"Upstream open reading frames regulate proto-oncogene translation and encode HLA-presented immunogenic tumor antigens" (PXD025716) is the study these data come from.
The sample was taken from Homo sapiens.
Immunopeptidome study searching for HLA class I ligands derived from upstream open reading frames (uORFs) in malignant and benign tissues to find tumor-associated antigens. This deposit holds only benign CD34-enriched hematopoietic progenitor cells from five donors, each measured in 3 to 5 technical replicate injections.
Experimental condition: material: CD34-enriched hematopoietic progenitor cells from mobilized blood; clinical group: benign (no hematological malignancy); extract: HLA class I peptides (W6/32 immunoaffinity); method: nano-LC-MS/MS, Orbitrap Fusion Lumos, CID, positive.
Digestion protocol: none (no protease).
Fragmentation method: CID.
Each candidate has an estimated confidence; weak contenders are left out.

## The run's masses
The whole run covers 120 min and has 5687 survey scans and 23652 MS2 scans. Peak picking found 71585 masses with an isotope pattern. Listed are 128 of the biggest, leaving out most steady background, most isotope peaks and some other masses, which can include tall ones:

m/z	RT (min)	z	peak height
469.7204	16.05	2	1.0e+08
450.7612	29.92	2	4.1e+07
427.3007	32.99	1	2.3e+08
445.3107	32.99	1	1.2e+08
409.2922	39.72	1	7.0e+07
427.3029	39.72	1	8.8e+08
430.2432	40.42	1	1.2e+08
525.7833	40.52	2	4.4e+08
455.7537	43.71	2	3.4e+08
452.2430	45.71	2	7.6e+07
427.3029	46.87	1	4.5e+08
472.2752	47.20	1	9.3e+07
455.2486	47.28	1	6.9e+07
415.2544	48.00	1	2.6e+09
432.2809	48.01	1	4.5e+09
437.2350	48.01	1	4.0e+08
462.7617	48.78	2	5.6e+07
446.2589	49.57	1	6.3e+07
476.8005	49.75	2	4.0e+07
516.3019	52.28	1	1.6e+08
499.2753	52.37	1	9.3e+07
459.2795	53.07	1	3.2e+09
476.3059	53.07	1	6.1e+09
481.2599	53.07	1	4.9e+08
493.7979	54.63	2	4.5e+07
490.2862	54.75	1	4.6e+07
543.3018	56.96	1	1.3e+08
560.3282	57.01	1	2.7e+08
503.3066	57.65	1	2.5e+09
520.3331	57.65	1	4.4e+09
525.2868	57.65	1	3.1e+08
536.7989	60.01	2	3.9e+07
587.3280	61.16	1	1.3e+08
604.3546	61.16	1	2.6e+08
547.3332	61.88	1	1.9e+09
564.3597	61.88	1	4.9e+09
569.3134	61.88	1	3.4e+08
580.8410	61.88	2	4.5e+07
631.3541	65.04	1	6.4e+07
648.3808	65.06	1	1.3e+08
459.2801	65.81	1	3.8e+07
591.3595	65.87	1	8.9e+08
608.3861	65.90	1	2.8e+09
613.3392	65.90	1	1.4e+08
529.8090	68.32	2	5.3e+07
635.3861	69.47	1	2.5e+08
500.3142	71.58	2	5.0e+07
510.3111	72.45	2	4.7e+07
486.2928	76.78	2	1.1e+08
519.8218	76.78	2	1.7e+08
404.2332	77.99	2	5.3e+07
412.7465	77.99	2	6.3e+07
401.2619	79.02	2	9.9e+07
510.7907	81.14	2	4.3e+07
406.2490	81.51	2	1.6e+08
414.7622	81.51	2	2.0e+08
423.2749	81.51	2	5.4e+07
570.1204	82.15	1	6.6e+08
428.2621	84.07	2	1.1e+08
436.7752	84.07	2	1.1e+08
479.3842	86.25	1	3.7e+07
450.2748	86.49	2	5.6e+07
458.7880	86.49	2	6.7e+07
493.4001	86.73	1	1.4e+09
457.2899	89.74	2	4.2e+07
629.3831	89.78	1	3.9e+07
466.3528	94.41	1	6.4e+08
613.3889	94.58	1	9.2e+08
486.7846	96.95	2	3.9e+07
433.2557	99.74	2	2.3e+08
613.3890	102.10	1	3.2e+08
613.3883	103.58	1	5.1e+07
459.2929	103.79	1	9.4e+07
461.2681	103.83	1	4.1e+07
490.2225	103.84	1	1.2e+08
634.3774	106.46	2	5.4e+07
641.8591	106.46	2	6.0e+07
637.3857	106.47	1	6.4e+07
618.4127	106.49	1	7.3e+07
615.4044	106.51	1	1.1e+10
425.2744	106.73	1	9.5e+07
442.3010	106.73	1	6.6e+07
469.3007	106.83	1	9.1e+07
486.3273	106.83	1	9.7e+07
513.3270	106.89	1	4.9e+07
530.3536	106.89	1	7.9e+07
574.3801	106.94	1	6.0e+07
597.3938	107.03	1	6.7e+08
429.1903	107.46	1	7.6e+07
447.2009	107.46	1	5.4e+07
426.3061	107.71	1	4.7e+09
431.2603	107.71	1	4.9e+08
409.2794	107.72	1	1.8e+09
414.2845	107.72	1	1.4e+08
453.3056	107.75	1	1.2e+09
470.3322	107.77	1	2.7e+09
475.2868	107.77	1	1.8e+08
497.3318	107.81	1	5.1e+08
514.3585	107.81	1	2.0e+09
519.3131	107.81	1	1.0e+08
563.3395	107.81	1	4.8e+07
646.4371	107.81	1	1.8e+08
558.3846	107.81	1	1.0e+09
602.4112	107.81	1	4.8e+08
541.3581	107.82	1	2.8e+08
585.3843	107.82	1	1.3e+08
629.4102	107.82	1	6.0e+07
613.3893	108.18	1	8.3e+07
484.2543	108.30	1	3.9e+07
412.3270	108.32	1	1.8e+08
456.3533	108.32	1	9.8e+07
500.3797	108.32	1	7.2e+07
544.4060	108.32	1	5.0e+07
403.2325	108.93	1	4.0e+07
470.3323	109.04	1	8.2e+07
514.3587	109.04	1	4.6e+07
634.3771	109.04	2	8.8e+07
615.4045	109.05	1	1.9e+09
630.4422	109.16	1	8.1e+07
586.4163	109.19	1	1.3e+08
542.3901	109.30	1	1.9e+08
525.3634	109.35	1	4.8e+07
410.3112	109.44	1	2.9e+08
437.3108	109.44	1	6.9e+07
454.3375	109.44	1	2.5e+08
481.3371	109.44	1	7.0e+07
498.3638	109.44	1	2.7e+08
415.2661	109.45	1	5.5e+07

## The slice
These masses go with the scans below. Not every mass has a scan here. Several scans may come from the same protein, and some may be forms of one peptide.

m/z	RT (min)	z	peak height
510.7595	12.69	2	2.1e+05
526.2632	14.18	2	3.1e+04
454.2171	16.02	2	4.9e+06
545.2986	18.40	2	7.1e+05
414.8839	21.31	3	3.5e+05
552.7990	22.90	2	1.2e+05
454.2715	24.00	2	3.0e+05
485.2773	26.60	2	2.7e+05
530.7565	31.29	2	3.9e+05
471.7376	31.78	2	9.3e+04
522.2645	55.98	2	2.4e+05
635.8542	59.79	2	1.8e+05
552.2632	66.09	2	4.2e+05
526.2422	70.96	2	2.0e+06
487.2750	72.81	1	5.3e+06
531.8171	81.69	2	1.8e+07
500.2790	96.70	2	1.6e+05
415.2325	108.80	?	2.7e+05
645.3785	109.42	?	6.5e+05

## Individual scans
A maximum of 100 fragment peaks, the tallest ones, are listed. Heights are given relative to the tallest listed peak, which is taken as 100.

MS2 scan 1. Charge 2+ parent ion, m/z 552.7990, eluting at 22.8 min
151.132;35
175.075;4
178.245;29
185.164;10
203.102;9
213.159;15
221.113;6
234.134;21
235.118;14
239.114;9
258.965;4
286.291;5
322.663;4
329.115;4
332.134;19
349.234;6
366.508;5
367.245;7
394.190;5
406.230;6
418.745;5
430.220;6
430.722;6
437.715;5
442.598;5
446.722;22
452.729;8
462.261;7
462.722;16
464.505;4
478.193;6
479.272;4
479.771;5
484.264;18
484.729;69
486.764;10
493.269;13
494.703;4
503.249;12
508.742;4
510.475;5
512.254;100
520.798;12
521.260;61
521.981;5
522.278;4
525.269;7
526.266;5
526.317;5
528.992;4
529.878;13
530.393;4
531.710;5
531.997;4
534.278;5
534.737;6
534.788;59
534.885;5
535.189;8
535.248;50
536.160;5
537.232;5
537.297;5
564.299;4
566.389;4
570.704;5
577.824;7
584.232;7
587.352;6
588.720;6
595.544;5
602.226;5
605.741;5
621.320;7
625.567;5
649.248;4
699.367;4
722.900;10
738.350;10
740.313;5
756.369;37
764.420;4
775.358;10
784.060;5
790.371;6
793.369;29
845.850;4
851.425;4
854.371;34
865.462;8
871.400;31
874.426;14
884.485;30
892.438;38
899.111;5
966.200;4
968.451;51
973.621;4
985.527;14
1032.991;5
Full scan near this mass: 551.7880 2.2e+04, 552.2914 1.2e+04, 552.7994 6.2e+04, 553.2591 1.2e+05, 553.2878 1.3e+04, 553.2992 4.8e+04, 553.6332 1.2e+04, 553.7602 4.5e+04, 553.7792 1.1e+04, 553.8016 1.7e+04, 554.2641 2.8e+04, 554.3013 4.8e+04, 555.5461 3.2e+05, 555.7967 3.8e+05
Candidates, best first:
- VLVGDGGTGKTT (near certain, 99%)
From: GTP-binding nuclear protein Ran (RAN, P62826)
Fragment matches: a2 185.16, y2-H2O 203.10, b2 213.16, y2 221.11, y4 406.23, y10-H2O²⁺ 437.72, y10²⁺ 446.72, b11-H2O²⁺ 484.26, b11²⁺ 493.27, y6 564.30, y7 621.32, b8 699.37, y9-H2O 775.36, y9 793.37, y10-H2O 874.43, b10 884.49, y10 892.44, b11 985.53

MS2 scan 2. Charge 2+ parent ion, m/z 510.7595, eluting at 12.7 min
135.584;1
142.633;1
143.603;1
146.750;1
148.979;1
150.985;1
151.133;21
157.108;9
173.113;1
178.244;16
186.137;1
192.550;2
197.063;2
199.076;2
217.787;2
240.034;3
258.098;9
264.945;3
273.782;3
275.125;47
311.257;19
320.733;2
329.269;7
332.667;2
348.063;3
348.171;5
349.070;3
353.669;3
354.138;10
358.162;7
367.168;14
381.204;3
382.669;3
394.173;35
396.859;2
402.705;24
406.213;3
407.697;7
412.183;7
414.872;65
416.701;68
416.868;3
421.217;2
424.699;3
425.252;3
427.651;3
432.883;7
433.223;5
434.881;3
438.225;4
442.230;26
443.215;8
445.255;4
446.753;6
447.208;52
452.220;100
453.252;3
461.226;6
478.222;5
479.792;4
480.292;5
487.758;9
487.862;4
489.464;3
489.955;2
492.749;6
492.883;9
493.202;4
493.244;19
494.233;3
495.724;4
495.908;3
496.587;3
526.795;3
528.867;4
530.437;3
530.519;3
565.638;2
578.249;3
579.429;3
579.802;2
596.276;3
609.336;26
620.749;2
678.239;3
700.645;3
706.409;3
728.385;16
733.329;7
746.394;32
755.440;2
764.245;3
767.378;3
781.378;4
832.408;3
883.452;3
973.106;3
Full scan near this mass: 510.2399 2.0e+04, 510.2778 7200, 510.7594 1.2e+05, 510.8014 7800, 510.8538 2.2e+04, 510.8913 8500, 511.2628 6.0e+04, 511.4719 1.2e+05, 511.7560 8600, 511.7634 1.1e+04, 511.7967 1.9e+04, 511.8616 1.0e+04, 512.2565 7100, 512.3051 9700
Candidates, best first:
- HHHPSHVAV (near certain, 99%)
From: TSC22 domain family protein 1 (TSC22D1, Q15714)
Fragment matches: b2 275.13, b6-H2O²⁺ 358.16, b6²⁺ 367.17, b3-H2O 394.17, b7-H2O²⁺ 407.70, b3 412.18, b7²⁺ 416.70, internal-PSHV 421.22, y4 425.25, y8-H2O²⁺ 433.22, y8²⁺ 442.23, b8-H2O²⁺ 443.22, b8²⁺ 452.22, y6 609.34, y7-H2O 728.39, b6 733.33, y7 746.39, y8 883.45

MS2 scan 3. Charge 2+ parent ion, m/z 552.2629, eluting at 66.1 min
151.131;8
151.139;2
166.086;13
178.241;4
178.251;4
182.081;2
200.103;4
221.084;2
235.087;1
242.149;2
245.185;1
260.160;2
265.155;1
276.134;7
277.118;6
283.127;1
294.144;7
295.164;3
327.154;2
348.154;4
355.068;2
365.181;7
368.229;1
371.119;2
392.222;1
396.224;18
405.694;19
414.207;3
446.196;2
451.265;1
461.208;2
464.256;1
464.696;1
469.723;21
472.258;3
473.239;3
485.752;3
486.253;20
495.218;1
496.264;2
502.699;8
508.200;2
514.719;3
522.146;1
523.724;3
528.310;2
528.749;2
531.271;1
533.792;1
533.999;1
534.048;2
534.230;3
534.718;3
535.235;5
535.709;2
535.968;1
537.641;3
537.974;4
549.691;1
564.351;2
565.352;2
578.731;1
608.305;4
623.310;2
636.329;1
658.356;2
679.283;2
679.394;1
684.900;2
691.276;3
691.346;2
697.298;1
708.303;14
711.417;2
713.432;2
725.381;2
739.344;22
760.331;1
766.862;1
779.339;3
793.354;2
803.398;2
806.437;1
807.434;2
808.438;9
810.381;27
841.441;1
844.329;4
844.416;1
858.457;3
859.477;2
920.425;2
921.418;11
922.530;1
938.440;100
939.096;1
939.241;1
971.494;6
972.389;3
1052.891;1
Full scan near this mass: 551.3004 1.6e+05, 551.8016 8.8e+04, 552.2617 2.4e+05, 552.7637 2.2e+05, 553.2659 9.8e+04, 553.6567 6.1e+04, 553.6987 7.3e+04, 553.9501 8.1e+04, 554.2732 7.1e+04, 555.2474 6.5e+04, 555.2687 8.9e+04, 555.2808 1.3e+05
Candidates, best first:
- LPNAPDMAQF (near certain, 98%)
From: ADP-ribosylation factor GTPase-activating protein 3 (ARFGAP3, Q9NP61)
Fragment matches: y1 166.09, internal-AQ 200.10, y2-H2O 276.13, y2-NH3 277.12, y2 294.14, y3-NH3 348.15, y3 365.18, a4 368.23, b4 396.22, internal-PNAPD 495.22, b6 608.31, y6-NH3 691.28, y6 708.30, b7 739.34, y7 779.34, b8-NH3 793.35, b8 810.38, b9-H2O 920.43, b9-NH3 921.42, b9 938.44

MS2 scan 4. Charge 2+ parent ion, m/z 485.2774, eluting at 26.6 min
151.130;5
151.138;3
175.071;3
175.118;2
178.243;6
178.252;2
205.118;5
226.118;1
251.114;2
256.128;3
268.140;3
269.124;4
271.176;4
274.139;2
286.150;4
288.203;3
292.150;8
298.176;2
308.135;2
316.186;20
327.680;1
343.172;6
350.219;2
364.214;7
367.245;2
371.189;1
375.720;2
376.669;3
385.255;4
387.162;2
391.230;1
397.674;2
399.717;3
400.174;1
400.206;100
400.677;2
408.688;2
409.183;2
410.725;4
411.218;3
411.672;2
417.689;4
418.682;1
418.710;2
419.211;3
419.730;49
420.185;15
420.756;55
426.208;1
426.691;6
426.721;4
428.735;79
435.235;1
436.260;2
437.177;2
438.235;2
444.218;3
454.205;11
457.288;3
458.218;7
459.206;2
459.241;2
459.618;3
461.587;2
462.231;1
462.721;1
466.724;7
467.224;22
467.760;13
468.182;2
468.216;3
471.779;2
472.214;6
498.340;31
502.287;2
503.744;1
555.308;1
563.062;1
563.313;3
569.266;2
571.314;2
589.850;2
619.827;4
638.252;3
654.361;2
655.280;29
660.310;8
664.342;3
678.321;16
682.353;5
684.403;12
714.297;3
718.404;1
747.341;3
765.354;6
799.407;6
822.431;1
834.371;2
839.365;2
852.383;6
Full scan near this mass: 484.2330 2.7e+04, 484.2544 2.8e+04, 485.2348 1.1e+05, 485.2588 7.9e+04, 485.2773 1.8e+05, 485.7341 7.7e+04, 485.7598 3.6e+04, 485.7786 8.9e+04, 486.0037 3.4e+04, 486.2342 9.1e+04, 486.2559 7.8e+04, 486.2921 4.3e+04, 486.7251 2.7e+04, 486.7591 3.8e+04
Candidates, best first:
- ERGEPIRL (near certain, 99%)
From: Pre-mRNA-splicing factor 18 (PRPF18, Q99633)
Fragment matches: b2-H2O 268.14, b2-NH3 269.12, y2-NH3 271.18, b2 286.15, y2 288.20, b3 343.17, internal-PIR 367.25, b7-H2O²⁺ 410.73, b7-NH3²⁺ 411.22, b7²⁺ 419.73, y7²⁺ 420.76, a4 444.22, b4-H2O 454.21, b4 472.21, y4 498.34, b5 569.27, a6 654.36, b6-H2O 664.34, b6 682.35, y6 684.40
Another precursor seems to contribute: DRDPGNPSL [z=2] - y3 316.19, b3 387.16, b6 655.28, b8 839.37

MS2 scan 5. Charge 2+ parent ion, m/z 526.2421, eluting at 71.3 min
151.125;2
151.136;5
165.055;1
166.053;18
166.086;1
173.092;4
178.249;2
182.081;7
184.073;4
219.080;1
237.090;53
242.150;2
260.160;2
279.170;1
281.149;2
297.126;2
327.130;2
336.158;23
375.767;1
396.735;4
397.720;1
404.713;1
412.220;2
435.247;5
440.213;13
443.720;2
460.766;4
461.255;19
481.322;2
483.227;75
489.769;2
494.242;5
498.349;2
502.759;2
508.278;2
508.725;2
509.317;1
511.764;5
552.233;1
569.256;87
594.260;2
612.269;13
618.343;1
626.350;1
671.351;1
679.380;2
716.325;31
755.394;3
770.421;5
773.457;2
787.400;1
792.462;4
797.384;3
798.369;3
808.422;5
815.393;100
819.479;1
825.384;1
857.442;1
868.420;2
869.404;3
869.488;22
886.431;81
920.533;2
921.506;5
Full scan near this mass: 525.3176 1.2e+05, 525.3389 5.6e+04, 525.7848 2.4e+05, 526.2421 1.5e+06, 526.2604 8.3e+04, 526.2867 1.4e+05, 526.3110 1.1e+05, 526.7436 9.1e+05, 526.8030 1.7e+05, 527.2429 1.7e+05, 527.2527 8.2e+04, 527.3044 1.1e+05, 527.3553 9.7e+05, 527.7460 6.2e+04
Candidates, best first:
- DPNLEFVAM(+15.99) (near certain, 98%)
From: GTP-binding nuclear protein Ran (RAN, P62826)
Fragment matches: y1 166.05, y2-CH4SO 173.09, y2-H2O 219.08, y2 237.09, b3 327.13, y3 336.16, a4 412.22, b4 440.21, y4 483.23, parent-CH4SO²⁺ 494.24, b5-NH3 552.23, b5 569.26, y5-H2O 594.26, y5 612.27, b6 716.33, a7 787.40, b7-H2O 797.38, b7-NH3 798.37, b7 815.39, b8-H2O 868.42, b8-NH3 869.40, b8 886.43

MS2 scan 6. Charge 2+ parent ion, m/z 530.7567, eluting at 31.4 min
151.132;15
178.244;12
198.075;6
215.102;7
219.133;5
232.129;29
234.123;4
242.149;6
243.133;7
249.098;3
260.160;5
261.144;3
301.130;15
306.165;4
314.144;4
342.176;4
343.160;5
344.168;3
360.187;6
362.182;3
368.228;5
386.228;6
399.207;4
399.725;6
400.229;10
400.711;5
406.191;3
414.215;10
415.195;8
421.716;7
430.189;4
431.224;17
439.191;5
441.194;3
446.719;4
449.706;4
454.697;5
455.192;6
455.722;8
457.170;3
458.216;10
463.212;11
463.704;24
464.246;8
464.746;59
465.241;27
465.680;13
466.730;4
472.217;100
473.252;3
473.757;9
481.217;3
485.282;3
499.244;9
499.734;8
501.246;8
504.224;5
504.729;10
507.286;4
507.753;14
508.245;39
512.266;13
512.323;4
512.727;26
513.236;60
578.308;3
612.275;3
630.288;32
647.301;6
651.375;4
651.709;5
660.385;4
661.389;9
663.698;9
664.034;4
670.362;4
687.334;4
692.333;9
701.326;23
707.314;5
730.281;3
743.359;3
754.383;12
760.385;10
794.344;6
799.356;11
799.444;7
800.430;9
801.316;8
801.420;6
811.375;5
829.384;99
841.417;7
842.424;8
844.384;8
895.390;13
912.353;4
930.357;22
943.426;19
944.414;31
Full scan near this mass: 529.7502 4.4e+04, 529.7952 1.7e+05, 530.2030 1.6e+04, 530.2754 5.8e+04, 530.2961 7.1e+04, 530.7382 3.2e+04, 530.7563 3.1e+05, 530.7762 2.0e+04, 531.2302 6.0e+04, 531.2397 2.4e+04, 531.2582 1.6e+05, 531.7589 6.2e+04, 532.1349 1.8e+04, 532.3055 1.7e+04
Candidates, best first:
- YHISEAQNV (near certain, 99%)
From: Transcriptional activator Myb (MYB, P10242)
Fragment matches: y2-NH3 215.10, y2 232.13, b2 301.13, internal-AQN 314.14, y3-H2O 342.18, y3-NH3 343.16, y3 360.19, b7-H2O²⁺ 406.19, b3 414.22, b7²⁺ 415.20, y4 431.22, b8-H2O²⁺ 463.21, b8-NH3²⁺ 463.70, b8²⁺ 472.22, a4 473.25, b4 501.25, b5-H2O 612.28, b5 630.29, y6 647.30, b6 701.33, y7-NH3 743.36, y7 760.39, b7-H2O 811.38, b7 829.38, b8 943.43

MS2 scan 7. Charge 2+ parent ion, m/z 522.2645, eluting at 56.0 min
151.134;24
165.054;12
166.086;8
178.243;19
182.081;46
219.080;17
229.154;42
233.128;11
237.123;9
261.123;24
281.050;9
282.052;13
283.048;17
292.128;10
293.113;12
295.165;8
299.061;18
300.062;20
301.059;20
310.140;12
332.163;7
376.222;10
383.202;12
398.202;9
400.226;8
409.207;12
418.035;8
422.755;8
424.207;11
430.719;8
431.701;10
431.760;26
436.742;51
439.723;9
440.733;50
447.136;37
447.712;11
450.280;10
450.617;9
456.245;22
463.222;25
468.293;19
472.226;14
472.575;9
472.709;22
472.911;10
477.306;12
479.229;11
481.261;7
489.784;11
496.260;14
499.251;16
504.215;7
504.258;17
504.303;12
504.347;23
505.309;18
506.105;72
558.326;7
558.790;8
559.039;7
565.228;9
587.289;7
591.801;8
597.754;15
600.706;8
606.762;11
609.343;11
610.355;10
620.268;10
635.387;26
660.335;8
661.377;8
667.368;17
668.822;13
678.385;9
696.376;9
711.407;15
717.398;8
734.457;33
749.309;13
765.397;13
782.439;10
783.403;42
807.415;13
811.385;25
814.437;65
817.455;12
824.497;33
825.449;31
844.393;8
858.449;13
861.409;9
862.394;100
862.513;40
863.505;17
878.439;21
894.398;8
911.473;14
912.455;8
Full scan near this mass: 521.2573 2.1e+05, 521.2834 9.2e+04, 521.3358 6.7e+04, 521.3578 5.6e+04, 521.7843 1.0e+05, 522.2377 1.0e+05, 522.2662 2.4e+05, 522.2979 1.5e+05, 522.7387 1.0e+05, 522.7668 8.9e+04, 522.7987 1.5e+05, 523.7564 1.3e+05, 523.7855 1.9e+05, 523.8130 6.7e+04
Candidates, best first:
- YPSSLMKAF (near certain, 99%)
From: Protein NYNRIN (NYNRIN, Q9P2P1)
Fragment matches: y1 166.09, a2 233.13, y2 237.12, b2 261.12, y7-H2O²⁺ 383.20, b8-H2O²⁺ 430.72, b8²⁺ 439.72, y8²⁺ 440.73, y4-NH3 479.23, y4 496.26, y5 609.34, y6 696.38, y7-H2O 765.40, y7 783.40, b7 807.42, b8-NH3 861.41, b8 878.44

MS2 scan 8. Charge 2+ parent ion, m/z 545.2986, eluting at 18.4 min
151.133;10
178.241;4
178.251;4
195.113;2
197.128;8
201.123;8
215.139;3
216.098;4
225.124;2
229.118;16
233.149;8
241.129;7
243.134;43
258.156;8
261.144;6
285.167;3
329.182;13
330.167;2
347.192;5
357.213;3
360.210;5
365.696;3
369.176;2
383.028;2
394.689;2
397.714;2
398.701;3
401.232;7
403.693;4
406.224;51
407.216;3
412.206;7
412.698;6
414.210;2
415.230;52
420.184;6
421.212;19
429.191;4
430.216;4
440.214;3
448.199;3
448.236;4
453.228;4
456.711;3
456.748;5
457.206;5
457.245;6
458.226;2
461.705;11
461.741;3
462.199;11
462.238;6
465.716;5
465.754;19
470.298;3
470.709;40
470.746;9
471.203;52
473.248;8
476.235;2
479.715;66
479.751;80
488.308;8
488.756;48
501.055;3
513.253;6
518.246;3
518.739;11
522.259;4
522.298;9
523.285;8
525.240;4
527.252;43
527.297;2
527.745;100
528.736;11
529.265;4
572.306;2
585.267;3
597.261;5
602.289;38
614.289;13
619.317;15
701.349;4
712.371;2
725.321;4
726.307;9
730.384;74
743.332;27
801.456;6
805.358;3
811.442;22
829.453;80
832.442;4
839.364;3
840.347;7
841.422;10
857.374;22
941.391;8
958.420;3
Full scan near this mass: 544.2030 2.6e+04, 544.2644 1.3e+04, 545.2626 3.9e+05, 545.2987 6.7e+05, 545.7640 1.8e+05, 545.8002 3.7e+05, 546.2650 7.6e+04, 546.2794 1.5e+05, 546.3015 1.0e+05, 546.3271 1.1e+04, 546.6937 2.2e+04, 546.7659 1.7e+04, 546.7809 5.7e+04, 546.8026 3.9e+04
Candidates, best first:
- TRTNEKVEL (near certain, 99%)
From: Vimentin (VIM, P08670) (or a close relative)
Fragment matches: b2-NH3 241.13, y2-H2O 243.13, b2 258.16, y2 261.14, internal-EKV 357.21, y3 360.21, b6²⁺ 365.70, b7-H2O²⁺ 406.22, b7²⁺ 415.23, y4-H2O 470.30, b8-H2O²⁺ 470.75, b4 473.25, b8²⁺ 479.75, y4 488.31, b5-NH3 585.27, b5 602.29, b6-H2O 712.37, b6 730.38, a7 801.46, b7-H2O 811.44, b7 829.45, y7 832.44
Another precursor seems to contribute: QREEAENTL [z=2] - y2 233.15, b2 285.17, y3 347.19, b3 414.21, y4 476.24, b5 614.29, b6 743.33, y7 805.36, b7 857.37, b8 958.42

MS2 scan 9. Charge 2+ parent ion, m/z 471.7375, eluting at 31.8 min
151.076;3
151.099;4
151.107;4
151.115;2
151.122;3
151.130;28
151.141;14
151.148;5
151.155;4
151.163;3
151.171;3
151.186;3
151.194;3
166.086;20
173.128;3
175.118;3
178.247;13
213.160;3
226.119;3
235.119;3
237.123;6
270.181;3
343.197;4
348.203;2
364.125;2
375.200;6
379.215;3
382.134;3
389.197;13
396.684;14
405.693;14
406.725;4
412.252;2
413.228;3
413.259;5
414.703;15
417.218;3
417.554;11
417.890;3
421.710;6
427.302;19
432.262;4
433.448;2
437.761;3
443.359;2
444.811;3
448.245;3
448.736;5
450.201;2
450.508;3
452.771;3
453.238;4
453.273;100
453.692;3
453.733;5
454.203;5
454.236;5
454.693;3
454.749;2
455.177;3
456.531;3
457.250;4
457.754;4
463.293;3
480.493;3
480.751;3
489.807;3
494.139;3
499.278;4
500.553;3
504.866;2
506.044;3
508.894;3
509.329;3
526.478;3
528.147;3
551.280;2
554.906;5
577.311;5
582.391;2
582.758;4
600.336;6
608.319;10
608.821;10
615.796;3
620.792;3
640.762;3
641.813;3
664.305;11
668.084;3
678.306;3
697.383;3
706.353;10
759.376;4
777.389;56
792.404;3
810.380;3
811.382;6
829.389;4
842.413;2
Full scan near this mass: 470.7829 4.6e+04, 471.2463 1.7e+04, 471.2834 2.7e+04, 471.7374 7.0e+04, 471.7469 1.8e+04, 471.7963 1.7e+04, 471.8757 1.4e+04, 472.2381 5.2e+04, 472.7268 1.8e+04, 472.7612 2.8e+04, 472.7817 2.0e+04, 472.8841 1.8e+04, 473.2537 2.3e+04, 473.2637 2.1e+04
Candidates, best first:
- IPHTQEAF (near certain, 99%)
From: Tyrosine-protein kinase BAZ1B (BAZ1B, Q9UIG0)
Fragment matches: y1 166.09, y2 237.12, b3 348.20, b7²⁺ 389.20, b5 577.31, b6 706.35, b7-H2O 759.38, b7 777.39, y7-H2O 811.38, y7 829.39

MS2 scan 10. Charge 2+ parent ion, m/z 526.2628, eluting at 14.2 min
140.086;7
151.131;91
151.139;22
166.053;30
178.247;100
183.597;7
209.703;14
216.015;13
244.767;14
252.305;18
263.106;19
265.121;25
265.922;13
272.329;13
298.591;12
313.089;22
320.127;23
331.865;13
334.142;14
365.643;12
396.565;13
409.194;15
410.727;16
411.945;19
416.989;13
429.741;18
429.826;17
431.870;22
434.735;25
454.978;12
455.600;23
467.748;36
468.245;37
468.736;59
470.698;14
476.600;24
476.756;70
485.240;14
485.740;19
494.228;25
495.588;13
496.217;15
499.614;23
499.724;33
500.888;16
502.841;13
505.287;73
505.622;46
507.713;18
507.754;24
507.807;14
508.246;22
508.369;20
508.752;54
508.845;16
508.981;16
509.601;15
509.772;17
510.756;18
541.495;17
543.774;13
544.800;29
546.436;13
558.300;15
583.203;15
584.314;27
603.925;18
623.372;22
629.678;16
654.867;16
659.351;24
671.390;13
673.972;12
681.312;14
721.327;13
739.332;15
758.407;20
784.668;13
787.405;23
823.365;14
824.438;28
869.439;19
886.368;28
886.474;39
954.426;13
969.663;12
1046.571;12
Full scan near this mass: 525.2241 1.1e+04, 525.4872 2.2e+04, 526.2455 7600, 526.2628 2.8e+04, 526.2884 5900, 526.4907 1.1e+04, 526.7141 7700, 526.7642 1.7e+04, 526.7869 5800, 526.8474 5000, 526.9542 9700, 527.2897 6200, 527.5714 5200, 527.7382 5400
Candidates, best first:
- QRTTATQVM(+15.99) (very likely, 90%)
From: Transcription factor SPT20 homolog (SUPT20H, Q8NEM7)
Fragment matches: y1 166.05, y2 265.12, b8-H2O²⁺ 434.74, y4 494.23, b5 558.30, b6 659.35, b7 787.41, b8 886.47

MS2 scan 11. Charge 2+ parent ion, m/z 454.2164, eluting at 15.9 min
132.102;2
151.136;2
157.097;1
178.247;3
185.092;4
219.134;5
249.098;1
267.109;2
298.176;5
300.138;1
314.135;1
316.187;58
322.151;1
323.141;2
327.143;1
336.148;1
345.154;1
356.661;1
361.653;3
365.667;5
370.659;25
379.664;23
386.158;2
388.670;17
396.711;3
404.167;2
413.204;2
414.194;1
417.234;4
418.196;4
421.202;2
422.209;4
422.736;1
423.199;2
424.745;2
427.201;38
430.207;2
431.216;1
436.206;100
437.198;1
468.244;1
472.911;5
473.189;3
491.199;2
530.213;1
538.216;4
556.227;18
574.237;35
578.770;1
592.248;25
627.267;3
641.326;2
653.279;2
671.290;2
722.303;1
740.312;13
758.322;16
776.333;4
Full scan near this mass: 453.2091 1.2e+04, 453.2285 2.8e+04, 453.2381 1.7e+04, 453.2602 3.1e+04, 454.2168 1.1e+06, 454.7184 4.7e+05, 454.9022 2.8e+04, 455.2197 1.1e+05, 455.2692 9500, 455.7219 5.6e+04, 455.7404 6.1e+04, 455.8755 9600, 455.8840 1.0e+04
Candidates, best first:
- EHHSTPSL (near certain, 99%)
From: Transcriptional activator Myb (MYB, P10242)
Fragment matches: y1 132.10, internal-PS-CO 157.10, internal-PS 185.09, y2 219.13, b2-H2O 249.10, b2 267.11, y3-H2O 298.18, y3 316.19, b6-H2O²⁺ 336.15, b6²⁺ 345.15, b7-H2O²⁺ 379.66, b3-H2O 386.16, b7²⁺ 388.67, b3 404.17, y4 417.23, internal-HSTP 423.20, b4-H2O 473.19, b4 491.20, b5-H2O 574.24, b5 592.25, y6 641.33, b6-H2O 671.29, b7-H2O 758.32, b7 776.33

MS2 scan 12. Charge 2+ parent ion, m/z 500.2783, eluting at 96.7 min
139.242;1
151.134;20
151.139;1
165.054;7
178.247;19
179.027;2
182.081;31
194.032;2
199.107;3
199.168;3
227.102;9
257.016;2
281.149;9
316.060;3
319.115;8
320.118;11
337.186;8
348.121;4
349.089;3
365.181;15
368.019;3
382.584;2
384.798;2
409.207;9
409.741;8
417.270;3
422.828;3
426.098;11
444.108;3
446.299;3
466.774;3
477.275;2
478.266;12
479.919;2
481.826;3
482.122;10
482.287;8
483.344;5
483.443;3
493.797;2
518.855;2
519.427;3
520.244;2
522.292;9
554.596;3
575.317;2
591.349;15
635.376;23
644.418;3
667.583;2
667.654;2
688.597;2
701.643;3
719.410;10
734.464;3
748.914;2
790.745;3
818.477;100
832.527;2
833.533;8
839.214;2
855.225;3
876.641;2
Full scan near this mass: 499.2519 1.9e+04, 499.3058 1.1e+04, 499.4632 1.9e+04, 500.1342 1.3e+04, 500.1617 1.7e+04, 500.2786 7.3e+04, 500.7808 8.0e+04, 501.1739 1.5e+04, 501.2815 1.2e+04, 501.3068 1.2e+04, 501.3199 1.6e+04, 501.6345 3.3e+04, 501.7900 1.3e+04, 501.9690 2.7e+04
Candidates, best first:
- (-17.03)-QPGVLIQVY (near certain, 99%)
From: Heat shock cognate 71 kDa protein (HSPA8, P11142) (or a close relative)
Fragment matches: y1 182.08, y2 281.15, a4 337.19, b4 365.18, y3 409.21, b5 478.27, y4 522.29, b6 591.35, y5 635.38, b7 719.41, b8 818.48

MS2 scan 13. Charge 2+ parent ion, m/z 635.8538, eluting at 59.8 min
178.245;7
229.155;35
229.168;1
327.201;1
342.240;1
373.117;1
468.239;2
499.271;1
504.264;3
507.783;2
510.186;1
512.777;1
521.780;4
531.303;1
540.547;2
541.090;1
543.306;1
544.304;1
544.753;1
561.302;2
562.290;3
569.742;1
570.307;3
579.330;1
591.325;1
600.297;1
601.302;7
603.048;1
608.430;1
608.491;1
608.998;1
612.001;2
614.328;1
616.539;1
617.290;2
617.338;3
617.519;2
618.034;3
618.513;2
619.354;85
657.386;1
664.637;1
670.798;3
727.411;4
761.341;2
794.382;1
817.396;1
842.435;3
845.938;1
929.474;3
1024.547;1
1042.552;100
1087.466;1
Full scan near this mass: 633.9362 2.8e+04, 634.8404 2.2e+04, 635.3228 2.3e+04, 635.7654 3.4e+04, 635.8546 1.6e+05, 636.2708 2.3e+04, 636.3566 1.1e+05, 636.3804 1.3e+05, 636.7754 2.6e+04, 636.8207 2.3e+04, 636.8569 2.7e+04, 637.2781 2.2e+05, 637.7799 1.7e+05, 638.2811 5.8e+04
Candidates, best first:
- LRETNLDSLPL (near certain, 99%)
From: Vimentin (VIM, P08670)
Fragment matches: y2 229.16, y3 342.24, b9-H2O²⁺ 512.78, b9²⁺ 521.78, y5 544.30, b10-H2O²⁺ 561.30, b10²⁺ 570.31, b5 614.33, y6 657.39, b6 727.41, b7 842.44, b8 929.47, b9-H2O 1024.55, b9 1042.55

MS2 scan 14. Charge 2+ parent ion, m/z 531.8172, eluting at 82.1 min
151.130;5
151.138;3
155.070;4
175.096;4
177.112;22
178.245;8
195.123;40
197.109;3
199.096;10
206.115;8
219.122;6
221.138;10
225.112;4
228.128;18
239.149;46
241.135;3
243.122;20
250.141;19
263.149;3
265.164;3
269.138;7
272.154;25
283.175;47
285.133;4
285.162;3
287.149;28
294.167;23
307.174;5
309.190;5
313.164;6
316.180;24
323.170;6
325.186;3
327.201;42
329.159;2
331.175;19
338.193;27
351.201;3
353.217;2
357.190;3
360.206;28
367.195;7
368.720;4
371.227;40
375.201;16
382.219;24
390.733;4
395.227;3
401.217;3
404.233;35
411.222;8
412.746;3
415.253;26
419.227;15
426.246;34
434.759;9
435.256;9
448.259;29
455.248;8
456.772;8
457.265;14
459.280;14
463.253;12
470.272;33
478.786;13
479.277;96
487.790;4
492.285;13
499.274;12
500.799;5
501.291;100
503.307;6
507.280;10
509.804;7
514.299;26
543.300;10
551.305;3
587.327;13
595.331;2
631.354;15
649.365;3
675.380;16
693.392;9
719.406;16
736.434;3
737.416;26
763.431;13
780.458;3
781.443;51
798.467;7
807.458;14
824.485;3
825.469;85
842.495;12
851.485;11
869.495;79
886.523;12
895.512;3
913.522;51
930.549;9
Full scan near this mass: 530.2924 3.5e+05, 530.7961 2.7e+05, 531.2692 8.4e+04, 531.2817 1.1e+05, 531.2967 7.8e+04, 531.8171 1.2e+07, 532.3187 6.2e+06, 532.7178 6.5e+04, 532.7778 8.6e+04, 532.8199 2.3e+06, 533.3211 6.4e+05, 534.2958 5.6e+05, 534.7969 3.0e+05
Candidates, best first: no reliable match

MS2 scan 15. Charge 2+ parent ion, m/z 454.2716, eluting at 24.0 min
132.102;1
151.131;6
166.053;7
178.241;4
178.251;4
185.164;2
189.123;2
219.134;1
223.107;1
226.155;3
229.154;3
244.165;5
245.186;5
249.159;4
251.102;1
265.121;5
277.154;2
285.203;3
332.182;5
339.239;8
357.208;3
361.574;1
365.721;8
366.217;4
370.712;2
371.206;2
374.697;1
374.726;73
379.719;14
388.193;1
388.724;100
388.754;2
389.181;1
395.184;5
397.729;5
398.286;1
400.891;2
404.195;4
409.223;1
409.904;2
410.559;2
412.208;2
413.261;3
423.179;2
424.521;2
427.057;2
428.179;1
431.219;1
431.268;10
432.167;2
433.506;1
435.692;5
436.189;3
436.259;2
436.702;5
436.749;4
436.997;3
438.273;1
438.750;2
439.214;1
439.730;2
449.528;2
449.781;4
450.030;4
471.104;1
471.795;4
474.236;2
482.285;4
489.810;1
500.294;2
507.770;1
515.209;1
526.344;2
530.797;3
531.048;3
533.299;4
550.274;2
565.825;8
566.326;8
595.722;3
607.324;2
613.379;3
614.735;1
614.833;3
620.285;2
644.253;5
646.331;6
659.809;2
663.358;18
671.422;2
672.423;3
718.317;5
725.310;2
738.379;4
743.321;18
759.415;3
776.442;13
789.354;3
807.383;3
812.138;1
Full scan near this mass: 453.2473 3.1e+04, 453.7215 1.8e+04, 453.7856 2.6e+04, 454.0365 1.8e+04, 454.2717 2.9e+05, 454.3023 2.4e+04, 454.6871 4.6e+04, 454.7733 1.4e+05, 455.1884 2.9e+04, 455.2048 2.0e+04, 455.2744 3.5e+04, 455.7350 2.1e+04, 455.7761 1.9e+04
Candidates, best first:
- KRGASYIL (very likely, 85%)
- KRAGSYLL (long shot, 15%)
From: Leukocyte elastase inhibitor (SERPINB1, P30740)
Fragment matches, taking the likeliest candidate: y1 132.10, y2 245.19, b2 285.20, b6²⁺ 332.18, b7-H2O²⁺ 379.72, b7²⁺ 388.72, b4 413.26, b5-H2O 482.29, b5 500.29, b6-NH3 646.33, b6 663.36, b7-NH3 759.42, b7 776.44
Another precursor seems to contribute: DPSQSEVM(+15.99) [z=2] - y1 166.05, y2 265.12, b4 428.18, b5 515.21, b6 644.25, b7 743.32

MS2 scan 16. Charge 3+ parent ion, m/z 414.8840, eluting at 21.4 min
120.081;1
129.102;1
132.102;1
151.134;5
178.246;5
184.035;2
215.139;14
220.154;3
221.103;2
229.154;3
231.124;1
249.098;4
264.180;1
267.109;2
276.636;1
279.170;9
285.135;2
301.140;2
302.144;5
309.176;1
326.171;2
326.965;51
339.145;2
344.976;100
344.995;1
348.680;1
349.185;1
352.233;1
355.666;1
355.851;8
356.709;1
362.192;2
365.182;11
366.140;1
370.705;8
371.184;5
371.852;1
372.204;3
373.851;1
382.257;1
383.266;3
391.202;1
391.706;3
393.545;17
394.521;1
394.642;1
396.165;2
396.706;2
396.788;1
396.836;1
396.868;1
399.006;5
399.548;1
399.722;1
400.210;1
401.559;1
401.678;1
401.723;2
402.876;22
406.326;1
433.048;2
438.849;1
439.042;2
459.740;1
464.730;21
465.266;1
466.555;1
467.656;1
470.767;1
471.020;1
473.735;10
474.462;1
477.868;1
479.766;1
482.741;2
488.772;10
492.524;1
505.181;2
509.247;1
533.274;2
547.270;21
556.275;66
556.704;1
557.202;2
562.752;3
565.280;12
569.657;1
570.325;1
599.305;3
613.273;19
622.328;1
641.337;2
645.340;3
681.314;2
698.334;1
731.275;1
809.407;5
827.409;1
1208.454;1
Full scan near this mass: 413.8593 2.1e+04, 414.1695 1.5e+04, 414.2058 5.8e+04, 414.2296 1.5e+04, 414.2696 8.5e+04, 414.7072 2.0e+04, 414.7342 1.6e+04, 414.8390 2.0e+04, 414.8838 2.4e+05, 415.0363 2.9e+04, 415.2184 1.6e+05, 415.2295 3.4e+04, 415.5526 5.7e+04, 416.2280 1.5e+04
Candidates, best first:
- EHFREKHFL (near certain, 98%)
From: E3 ubiquitin-protein ligase ZNF598 (ZNF598, Q86UK7)
Fragment matches: F immonium 120.08, y1 132.10, b2-H2O 249.10, b2 267.11, b4-H2O²⁺ 276.64, y2 279.17, b3-H2O 396.17, b7-H2O²⁺ 473.74, y7-H2O²⁺ 479.77, b7²⁺ 482.74, y7²⁺ 488.77, b8-H2O²⁺ 547.27, b8²⁺ 556.28, b5-H2O 681.31, b6-H2O 809.41, b6 827.41

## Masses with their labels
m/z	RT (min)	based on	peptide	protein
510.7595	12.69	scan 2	HHHPSHVAV	TSC22D1
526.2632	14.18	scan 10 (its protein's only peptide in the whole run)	QRTTATQVM(+15.99)	SUPT20H (rests on one peptide)
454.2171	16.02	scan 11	EHHSTPSL	MYB
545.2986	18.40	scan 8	TRTNEKVEL	VIM (or a close relative)
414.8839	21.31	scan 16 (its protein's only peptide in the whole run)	EHFREKHFL	ZNF598 (rests on one peptide)
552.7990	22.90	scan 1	VLVGDGGTGKTT	RAN
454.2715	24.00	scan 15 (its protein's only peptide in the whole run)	KRGASYIL	SERPINB1 (rests on one peptide)
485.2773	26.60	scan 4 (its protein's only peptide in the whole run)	ERGEPIRL	PRPF18 (rests on one peptide)
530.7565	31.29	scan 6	YHISEAQNV	MYB
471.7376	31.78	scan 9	IPHTQEAF	BAZ1B
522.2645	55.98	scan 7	YPSSLMKAF	NYNRIN
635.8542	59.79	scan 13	LRETNLDSLPL	VIM
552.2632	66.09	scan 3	LPNAPDMAQF	ARFGAP3
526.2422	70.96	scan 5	DPNLEFVAM(+15.99)	RAN
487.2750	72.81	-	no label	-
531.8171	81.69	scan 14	probably a PEG-type polymer or detergent, in a series 44.026 Da apart in neutral mass	-
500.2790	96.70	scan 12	(-17.03)-QPGVLIQVY	HSPA8 (or a close relative)
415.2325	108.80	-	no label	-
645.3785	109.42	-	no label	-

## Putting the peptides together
- Scans 1 and 5: 2 peptides of GTP-binding nuclear protein Ran (RAN, P62826). These scans cover residues 14-25 and 171-179 of its 216 residues.
- Scans 6 and 11: 2 peptides of Transcriptional activator Myb (MYB, P10242). These scans cover residues 247-255 and 350-357 of its 640 residues.
- Scans 8 and 13: 2 peptides of Vimentin (VIM, P08670). These scans cover residues 99-107 and 423-433 of its 466 residues. 1 of the peptides could also come from a close relative.